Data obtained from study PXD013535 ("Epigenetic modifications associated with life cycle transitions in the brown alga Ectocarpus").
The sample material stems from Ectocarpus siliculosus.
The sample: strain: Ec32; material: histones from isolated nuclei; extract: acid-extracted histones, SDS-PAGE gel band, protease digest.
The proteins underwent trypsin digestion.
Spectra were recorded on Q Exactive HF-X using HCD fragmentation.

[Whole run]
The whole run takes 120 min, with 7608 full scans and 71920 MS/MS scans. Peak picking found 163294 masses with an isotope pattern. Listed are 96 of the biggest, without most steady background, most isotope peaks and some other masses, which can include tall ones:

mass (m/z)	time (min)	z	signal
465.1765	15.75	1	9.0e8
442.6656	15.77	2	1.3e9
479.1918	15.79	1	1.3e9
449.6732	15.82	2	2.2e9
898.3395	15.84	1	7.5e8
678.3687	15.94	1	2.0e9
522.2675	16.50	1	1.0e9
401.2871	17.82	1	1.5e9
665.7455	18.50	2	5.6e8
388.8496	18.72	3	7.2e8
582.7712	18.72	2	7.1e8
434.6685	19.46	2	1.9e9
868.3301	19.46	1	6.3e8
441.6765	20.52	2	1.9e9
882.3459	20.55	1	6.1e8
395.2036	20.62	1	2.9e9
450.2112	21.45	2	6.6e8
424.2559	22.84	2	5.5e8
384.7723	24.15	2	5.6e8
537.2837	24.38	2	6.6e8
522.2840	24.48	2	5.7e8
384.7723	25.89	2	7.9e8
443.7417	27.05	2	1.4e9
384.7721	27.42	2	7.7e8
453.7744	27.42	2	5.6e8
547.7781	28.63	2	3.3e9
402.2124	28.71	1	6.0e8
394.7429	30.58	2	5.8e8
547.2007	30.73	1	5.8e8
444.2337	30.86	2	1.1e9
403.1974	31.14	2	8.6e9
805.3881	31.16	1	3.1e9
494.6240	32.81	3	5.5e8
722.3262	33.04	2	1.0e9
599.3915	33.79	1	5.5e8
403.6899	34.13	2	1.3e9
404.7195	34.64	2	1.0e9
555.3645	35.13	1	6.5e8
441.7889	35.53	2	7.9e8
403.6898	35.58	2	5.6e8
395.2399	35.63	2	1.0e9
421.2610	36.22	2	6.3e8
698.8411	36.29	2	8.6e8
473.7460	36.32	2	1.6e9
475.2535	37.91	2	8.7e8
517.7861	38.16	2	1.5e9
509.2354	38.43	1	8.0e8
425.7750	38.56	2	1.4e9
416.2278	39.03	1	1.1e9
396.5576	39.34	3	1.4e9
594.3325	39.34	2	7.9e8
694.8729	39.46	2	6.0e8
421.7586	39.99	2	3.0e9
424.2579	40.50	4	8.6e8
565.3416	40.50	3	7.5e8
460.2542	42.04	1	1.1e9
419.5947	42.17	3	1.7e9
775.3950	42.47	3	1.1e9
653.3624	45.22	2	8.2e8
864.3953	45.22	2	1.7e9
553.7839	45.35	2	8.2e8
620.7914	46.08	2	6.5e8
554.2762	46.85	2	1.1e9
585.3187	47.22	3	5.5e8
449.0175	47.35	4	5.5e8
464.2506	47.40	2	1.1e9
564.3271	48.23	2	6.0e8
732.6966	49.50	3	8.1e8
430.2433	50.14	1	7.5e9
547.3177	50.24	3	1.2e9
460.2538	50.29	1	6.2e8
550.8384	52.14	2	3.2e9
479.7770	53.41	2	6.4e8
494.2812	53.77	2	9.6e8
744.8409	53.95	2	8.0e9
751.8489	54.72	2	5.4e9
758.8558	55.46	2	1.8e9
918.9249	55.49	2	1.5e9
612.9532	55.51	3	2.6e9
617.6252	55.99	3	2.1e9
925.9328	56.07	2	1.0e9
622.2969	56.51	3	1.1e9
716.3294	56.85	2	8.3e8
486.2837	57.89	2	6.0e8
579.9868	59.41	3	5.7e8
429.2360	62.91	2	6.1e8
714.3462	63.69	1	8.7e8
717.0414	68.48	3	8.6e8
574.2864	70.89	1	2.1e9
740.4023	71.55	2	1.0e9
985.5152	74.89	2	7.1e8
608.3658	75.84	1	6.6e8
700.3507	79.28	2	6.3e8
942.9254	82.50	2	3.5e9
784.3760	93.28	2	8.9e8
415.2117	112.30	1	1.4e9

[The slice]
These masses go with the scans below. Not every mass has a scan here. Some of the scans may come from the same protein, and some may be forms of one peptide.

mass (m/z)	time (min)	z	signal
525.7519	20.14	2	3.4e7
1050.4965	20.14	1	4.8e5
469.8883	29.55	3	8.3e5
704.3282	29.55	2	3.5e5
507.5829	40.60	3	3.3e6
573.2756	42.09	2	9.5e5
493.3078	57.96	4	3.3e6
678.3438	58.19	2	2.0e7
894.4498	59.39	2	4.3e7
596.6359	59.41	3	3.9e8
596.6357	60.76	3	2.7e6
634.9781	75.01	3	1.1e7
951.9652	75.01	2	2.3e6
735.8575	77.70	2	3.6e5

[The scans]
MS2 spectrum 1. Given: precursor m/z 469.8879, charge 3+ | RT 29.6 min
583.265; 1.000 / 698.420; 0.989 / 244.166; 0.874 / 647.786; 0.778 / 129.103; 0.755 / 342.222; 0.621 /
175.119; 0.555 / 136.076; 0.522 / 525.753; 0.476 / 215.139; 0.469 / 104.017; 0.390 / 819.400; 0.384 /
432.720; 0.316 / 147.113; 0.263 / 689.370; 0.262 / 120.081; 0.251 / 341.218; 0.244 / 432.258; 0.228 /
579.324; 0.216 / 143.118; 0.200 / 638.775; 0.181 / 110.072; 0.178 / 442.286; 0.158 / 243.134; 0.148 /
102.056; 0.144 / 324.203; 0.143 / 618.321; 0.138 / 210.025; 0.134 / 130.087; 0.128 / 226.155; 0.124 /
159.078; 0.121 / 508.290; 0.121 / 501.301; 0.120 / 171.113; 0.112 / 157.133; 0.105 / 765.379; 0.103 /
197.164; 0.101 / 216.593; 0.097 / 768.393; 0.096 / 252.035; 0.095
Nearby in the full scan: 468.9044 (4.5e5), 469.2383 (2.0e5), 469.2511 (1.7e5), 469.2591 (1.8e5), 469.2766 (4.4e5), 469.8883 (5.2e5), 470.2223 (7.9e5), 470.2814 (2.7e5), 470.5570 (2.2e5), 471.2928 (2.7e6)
Possible peptides:
1. LEDADQERFER, confident
Protein: Light harvesting complex protein (LHCP48, D8LNK6)
Peak assignments:
mz,ion
583.265,y9²⁺
647.786,y10²⁺
175.119,y1
525.753,y8²⁺
215.139,a2
432.720,y6²⁺
120.081,immonium F
243.134,b2
102.056,immonium E

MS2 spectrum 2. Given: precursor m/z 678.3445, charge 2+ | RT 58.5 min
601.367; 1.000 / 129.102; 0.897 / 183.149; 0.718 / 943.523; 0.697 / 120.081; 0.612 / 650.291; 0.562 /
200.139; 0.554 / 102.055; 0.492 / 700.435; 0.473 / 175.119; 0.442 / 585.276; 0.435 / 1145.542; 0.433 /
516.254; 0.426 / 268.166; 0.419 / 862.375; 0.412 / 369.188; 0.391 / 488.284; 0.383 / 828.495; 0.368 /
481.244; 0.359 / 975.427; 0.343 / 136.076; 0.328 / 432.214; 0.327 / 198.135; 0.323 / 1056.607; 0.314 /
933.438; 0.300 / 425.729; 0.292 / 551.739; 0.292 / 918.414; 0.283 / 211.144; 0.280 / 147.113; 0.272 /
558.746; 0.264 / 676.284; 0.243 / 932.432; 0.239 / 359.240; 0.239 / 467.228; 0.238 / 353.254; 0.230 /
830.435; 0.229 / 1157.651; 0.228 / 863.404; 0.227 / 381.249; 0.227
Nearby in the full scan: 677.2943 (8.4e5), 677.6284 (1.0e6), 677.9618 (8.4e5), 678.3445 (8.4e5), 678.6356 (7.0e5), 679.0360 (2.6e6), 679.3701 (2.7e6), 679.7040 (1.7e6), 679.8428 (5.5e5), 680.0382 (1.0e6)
Possible peptides:
1. PLGLLEDADQER, probable
Protein: Light harvesting complex protein (LHCP48, D8LNK6)
Peak assignments:
mz,ion
183.149,a2
102.055,immonium E
175.119,y1
1145.542,y10
268.166,b3
211.144,b2
353.254,a4
381.249,b4

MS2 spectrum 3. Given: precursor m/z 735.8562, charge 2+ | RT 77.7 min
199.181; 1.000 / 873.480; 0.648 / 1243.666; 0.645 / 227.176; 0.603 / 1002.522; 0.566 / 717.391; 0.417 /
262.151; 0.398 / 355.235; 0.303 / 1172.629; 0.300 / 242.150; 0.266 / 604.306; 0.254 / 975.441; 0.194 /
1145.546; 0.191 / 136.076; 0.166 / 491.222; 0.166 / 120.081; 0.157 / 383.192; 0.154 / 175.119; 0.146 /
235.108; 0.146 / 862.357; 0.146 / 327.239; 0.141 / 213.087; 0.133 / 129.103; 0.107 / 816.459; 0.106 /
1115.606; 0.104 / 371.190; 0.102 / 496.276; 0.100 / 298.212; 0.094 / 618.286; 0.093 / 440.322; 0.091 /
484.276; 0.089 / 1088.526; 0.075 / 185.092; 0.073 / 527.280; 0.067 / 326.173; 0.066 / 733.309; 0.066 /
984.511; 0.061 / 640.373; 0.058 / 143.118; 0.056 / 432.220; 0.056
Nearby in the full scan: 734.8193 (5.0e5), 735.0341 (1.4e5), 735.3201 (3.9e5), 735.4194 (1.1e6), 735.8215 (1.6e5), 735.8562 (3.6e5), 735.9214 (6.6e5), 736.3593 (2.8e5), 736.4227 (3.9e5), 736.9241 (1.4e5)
Relative to scan 2, this peptide measures about 115.02 Da heavier. Shared peaks include that scan's y1 and y10. Shifted by that mass: scan 2's b2 to 326.173 (b3 here), b3 to 383.192 (b4 here), b4 to 496.276 (b5 here).
Possible peptides:
1. DPLGLLEDADQER, confident
Protein: Light harvesting complex protein (LHCP48, D8LNK6)
Peak assignments:
mz,ion
975.441,y8
1145.546,y10
383.192,b4
175.119,y1
862.357,y7
213.087,b2
496.276,b5
618.286,y5
1088.526,y9
185.092,a2
326.173,b3
733.309,y6
432.220,y3

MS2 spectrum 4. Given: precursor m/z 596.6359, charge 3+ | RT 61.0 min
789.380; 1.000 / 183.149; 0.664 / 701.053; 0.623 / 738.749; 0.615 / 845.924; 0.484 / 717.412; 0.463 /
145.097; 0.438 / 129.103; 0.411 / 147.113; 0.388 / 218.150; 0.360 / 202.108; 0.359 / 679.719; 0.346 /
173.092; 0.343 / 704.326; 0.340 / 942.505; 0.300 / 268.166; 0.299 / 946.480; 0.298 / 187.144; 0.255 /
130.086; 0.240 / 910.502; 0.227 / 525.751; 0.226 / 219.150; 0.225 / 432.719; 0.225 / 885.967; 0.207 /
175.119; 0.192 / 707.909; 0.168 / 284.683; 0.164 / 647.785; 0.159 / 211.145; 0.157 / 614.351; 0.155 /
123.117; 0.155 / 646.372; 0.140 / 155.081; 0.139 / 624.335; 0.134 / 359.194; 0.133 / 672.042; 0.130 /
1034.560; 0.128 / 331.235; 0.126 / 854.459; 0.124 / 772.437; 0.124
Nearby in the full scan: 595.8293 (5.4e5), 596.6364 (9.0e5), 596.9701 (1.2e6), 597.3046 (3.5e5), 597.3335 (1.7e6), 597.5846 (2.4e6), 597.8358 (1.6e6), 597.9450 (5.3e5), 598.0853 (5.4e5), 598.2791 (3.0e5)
Relative to scan 1, the neutral mass is about 380.24 Da heavier. The peaks in common include scan 1's y1, y6²⁺, y8²⁺ and y10²⁺.
Possible peptides:
1. PLGLLEDADQERFER, confident
Protein: Light harvesting complex protein (LHCP48, D8LNK6)
Peak assignments:
mz,ion
789.380,y13²⁺
183.149,a2
845.924,y14²⁺
704.326,y11²⁺
268.166,b3
525.751,y8²⁺
432.719,y6²⁺
175.119,y1
647.785,y10²⁺
211.145,b2

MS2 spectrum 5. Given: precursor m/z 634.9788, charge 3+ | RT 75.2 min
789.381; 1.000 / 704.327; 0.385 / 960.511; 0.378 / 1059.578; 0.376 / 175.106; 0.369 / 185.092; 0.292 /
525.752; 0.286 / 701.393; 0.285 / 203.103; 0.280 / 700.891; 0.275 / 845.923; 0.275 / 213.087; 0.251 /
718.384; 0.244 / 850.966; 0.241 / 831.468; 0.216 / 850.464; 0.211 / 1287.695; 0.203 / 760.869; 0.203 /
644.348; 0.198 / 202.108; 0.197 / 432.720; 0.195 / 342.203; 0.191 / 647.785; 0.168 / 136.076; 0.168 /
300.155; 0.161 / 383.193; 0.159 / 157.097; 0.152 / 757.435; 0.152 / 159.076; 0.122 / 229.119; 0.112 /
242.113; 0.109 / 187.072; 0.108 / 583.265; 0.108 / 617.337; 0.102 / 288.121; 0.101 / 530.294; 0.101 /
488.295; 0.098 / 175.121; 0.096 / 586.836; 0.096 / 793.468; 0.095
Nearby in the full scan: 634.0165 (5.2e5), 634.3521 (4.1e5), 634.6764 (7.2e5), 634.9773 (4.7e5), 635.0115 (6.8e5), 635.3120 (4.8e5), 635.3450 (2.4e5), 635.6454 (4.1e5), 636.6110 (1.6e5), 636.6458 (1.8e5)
Relative to scan 4, this peptide measures about 115.03 Da heavier. Recurring here: that scan's y1, y6²⁺, y8²⁺, y10²⁺, y11²⁺, y13²⁺ and y14²⁺. Moved by the same mass: that scan's b3 to 383.193 (b4 here).
Possible peptides:
1. DPLGLLEDADQERFER, confident
Protein: Light harvesting complex protein (LHCP48, D8LNK6)
Peak assignments:
mz,ion
789.381,y13²⁺
704.327,y11²⁺
185.092,a2
525.752,y8²⁺
845.923,y14²⁺
213.087,b2
760.869,y12²⁺
432.720,y6²⁺
647.785,y10²⁺
383.193,b4
583.265,y9²⁺
175.121,y1

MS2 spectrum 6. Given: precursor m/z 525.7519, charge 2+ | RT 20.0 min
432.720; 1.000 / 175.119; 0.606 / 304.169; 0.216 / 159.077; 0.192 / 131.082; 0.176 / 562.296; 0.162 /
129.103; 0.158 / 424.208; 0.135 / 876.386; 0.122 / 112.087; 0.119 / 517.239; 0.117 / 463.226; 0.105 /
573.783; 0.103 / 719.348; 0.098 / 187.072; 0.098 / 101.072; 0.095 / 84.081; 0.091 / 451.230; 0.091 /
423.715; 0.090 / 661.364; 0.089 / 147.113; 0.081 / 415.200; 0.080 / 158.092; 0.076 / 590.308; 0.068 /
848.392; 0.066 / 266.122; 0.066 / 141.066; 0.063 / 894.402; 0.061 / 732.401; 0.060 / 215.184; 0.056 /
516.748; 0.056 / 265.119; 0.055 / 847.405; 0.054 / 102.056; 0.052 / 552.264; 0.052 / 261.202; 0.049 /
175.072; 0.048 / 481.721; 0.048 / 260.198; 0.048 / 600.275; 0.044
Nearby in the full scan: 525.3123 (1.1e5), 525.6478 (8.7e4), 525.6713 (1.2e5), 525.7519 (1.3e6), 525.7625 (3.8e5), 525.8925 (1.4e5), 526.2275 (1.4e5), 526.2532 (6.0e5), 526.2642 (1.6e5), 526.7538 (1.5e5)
Possible peptides:
1. ADQERFER, probable
Protein: Light harvesting complex protein (LHCP48, D8LNK6)
Peak assignments:
mz,ion
432.720,y6²⁺
175.119,y1
304.169,y4²⁺
159.077,a2
424.208,y6-NH3²⁺
876.386,b7
112.087,immonium R-NH3
517.239,precursor-NH3²⁺
719.348,y5-NH3
187.072,b2
101.072,immonium Q
451.230,y3
423.715,y6-H2O²⁺
158.092,y1-NH3
590.308,y4-NH3
848.392,a7
516.748,precursor-H2O²⁺
847.405,y6-NH3
102.056,immonium E
481.721,y7-NH3²⁺
600.275,b5

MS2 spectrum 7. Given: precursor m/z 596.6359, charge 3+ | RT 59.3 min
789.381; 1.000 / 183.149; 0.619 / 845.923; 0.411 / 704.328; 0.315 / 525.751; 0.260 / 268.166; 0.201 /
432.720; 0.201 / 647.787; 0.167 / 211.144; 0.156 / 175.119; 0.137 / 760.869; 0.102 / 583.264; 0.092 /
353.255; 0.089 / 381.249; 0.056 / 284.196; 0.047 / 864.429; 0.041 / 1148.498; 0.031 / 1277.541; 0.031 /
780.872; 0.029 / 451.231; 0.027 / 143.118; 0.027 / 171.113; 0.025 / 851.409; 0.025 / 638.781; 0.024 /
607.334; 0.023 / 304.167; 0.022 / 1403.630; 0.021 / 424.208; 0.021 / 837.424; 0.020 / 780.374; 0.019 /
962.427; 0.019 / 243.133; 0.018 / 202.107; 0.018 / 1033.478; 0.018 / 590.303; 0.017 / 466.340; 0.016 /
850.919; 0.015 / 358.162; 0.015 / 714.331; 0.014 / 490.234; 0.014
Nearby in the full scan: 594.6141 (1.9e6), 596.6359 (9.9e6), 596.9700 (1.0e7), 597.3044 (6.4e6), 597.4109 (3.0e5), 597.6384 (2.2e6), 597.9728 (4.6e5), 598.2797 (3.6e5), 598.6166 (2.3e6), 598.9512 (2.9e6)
The same precursor as scan 4, but 2 min earlier. The peaks in common include scan 4's b3, y1, y6²⁺, y8²⁺, y10²⁺, y11²⁺, y13²⁺ and y14²⁺.
Possible peptides:
1. PLGLLEDADQERFER, confident
Protein: Light harvesting complex protein (LHCP48, D8LNK6)
Peak assignments:
mz,ion
789.381,y13²⁺
183.149,a2
845.923,y14²⁺
704.328,y11²⁺
525.751,y8²⁺
268.166,b3
432.720,y6²⁺
647.787,y10²⁺
211.144,b2
175.119,y1
760.869,y12²⁺
583.264,y9²⁺
353.255,a4
381.249,b4
284.196,internal LGL
864.429,y6
1148.498,y9-NH3
1277.541,y10-NH3
780.872,y13-NH3²⁺
451.231,y3
143.118,internal LG-CO
171.113,internal LG
638.781,y10-H2O²⁺
607.334,y4
424.208,y6-NH3²⁺
780.374,y13-H2O²⁺
962.427,y7-NH3
243.133,internal LE
1033.478,y8-NH3
590.303,y4-NH3
358.162,internal LED
490.234,y7²⁺

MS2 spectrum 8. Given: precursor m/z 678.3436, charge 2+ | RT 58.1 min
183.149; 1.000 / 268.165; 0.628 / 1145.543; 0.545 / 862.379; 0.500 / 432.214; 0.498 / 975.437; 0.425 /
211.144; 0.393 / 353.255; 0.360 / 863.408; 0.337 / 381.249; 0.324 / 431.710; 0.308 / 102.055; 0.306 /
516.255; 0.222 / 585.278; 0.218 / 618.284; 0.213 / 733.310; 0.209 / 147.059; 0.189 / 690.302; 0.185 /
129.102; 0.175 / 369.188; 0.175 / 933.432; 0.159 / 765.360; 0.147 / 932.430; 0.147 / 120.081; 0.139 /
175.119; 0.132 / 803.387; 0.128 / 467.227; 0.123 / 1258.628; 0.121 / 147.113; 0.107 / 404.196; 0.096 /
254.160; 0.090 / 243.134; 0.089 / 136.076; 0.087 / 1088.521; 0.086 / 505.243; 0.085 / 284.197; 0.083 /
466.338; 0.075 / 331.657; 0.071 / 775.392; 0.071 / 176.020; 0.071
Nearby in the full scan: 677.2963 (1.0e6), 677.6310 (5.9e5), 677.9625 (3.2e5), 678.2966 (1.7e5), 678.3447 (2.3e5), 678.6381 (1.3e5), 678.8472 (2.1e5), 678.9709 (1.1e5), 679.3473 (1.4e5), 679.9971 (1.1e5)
The same precursor as scan 2 and at about the same time. The peaks in common include scan 2's b2, b3, b4, y1 and y10.
Possible peptides:
1. PLGLLEDADQER, confident
Protein: Light harvesting complex protein (LHCP48, D8LNK6)
Peak assignments:
mz,ion
183.149,a2
268.165,b3
1145.543,y10
975.437,y8
211.144,b2
353.255,a4
381.249,b4
102.055,immonium E
618.284,y5
733.310,y6
175.119,y1
1258.628,y11
243.134,internal LE
1088.521,y9
284.197,internal LGL

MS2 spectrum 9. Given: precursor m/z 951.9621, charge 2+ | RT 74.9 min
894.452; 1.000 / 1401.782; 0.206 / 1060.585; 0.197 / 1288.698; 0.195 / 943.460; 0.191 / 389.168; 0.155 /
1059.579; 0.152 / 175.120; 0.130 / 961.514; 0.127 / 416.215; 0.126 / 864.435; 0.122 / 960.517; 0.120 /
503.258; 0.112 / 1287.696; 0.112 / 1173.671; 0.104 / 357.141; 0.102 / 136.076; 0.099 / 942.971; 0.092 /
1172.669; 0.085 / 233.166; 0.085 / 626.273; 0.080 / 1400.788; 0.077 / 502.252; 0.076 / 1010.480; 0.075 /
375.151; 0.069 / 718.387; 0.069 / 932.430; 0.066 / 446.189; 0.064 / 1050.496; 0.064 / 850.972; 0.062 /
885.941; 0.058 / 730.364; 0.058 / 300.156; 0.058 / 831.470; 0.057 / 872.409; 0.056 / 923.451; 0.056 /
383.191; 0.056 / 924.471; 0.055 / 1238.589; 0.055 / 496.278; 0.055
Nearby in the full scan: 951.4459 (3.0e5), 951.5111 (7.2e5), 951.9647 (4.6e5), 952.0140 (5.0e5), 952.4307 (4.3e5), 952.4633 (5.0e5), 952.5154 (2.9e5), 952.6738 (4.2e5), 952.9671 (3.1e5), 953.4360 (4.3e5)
Relative to scan 7, this peptide measures about 115.02 Da heavier. Shared peaks include that scan's y1 and y6. Moved by the same mass: scan 7's b3 to 383.191 (b4 here), b4 to 496.278 (b5 here).
Possible peptides:
1. DPLGLLEDADQERFER, probable
Protein: Light harvesting complex protein (LHCP48, D8LNK6)
Peak assignments:
mz,ion
894.452,y15²⁺
943.460,precursor-NH3²⁺
175.120,y1
864.435,y6
1050.496,y8
885.941,y15-NH3²⁺
383.191,b4
924.471,b9
496.278,b5

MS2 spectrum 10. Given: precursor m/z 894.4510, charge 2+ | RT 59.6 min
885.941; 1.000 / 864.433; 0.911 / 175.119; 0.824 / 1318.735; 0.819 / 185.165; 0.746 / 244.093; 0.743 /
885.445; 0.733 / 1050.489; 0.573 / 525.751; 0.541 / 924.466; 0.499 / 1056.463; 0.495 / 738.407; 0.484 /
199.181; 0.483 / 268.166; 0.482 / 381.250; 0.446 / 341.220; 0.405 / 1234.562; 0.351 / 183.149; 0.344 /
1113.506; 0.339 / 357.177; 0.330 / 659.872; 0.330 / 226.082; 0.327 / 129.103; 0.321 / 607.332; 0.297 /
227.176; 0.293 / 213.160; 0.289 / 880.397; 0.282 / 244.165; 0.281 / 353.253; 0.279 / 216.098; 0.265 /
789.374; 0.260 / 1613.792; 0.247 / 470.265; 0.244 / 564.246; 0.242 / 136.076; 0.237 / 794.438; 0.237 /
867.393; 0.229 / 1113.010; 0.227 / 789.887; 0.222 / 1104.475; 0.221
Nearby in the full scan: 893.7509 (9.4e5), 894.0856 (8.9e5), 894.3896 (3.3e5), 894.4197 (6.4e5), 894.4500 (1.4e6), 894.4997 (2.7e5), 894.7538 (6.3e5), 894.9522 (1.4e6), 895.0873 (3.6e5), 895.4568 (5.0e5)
The same neutral mass as scan 4, at another charge. Recurring here: scan 4's b3, y1, y8²⁺ and y13²⁺.
Possible peptides:
1. PLGLLEDADQERFER, confident
Protein: Light harvesting complex protein (LHCP48, D8LNK6)
Peak assignments:
mz,ion
885.941,precursor-NH3²⁺
864.433,y6
175.119,y1
244.093,internal DQ
885.445,precursor-H2O²⁺
1050.489,y8
525.751,y8²⁺
924.466,b9
738.407,b7
199.181,internal LL-CO
268.166,b3
381.250,b4
183.149,a2
607.332,y4
227.176,internal LL
353.253,a4
216.098,internal DQ-CO
789.374,y13²⁺
1613.792,b14

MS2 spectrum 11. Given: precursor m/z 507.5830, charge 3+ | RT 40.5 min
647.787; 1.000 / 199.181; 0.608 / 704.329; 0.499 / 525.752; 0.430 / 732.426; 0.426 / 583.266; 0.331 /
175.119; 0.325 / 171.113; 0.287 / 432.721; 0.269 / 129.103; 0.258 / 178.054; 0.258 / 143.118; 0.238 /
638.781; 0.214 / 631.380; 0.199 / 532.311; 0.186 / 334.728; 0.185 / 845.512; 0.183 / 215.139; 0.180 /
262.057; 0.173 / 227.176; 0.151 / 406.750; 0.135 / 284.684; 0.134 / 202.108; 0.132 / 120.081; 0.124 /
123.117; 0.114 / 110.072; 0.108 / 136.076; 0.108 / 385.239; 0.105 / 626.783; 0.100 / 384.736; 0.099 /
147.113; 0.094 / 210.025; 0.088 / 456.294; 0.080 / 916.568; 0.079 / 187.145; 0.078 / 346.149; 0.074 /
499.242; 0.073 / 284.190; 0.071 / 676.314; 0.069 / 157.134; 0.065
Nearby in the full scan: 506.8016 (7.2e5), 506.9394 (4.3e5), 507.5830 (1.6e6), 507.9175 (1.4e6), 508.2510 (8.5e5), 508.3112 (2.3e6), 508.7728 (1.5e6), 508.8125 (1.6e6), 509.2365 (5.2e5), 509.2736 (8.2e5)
Compared with scan 1, the neutral mass is about 113.09 Da heavier. Shared peaks include that scan's y1, y6²⁺, y8²⁺, y9²⁺ and y10²⁺.
Possible peptides:
1. LLEDADQERFER, confident
Protein: Light harvesting complex protein (LHCP48, D8LNK6)
Peak assignments:
mz,ion
647.787,y10²⁺
199.181,a2
704.329,y11²⁺
525.752,y8²⁺
583.266,y9²⁺
175.119,y1
432.721,y6²⁺
638.781,y10-H2O²⁺
227.176,b2
120.081,immonium F

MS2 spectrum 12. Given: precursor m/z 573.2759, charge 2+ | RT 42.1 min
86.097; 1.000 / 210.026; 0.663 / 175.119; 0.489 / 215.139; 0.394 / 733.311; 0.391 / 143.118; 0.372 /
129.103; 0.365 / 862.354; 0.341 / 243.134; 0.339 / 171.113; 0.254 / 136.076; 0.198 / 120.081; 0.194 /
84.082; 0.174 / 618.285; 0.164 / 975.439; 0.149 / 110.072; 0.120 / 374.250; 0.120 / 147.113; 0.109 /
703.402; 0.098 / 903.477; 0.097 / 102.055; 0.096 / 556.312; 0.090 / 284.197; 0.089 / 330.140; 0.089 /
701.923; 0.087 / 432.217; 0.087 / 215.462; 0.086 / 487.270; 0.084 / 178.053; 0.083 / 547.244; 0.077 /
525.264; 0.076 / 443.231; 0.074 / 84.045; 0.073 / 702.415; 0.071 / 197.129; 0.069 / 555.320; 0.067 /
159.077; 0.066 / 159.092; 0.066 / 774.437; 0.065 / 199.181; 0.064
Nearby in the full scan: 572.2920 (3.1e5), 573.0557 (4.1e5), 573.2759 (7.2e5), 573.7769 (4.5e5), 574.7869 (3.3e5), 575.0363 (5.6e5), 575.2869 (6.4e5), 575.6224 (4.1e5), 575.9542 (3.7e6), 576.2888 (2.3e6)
Relative to scan 8, the neutral mass is about 210.14 Da lighter. Shared peaks include scan 8's y1, y5, y6 and y8. Moved by the same mass: scan 8's b4 to 171.113 (b2 here).
Possible peptides:
1. GLLEDADQER, confident
Protein: Light harvesting complex protein (LHCP48, D8LNK6)
Peak assignments:
mz,ion
86.097,immonium L/I
175.119,y1
215.139,internal LE-CO
733.311,y6
143.118,a2
862.354,y7
243.134,internal LE
171.113,b2
618.285,y5
975.439,y8
102.055,immonium E
284.197,b3
432.217,y3
547.244,y4
84.045,immonium E-H2O

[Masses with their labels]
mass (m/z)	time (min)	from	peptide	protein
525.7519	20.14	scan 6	ADQERFER	LHCP48
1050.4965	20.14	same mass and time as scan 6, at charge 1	ADQERFER	LHCP48
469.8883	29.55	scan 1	LEDADQERFER	LHCP48
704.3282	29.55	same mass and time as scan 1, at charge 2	LEDADQERFER	LHCP48
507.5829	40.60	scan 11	LLEDADQERFER	LHCP48
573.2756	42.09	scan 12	GLLEDADQER	LHCP48
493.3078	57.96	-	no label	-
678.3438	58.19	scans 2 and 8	PLGLLEDADQER	LHCP48
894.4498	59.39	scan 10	PLGLLEDADQERFER	LHCP48
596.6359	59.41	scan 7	PLGLLEDADQERFER	LHCP48
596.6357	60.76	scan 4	PLGLLEDADQERFER	LHCP48
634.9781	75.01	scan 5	DPLGLLEDADQERFER	LHCP48
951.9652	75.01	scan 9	DPLGLLEDADQERFER	LHCP48
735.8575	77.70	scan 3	DPLGLLEDADQER	LHCP48

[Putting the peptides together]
- Scans 1, 2, 3, 4, 5, 6, 7, 8, 9, 10, 11 and 12: 8 peptides of Light harvesting complex protein (LHCP48, D8LNK6). These scans cover residues 56-71 of its 377 residues.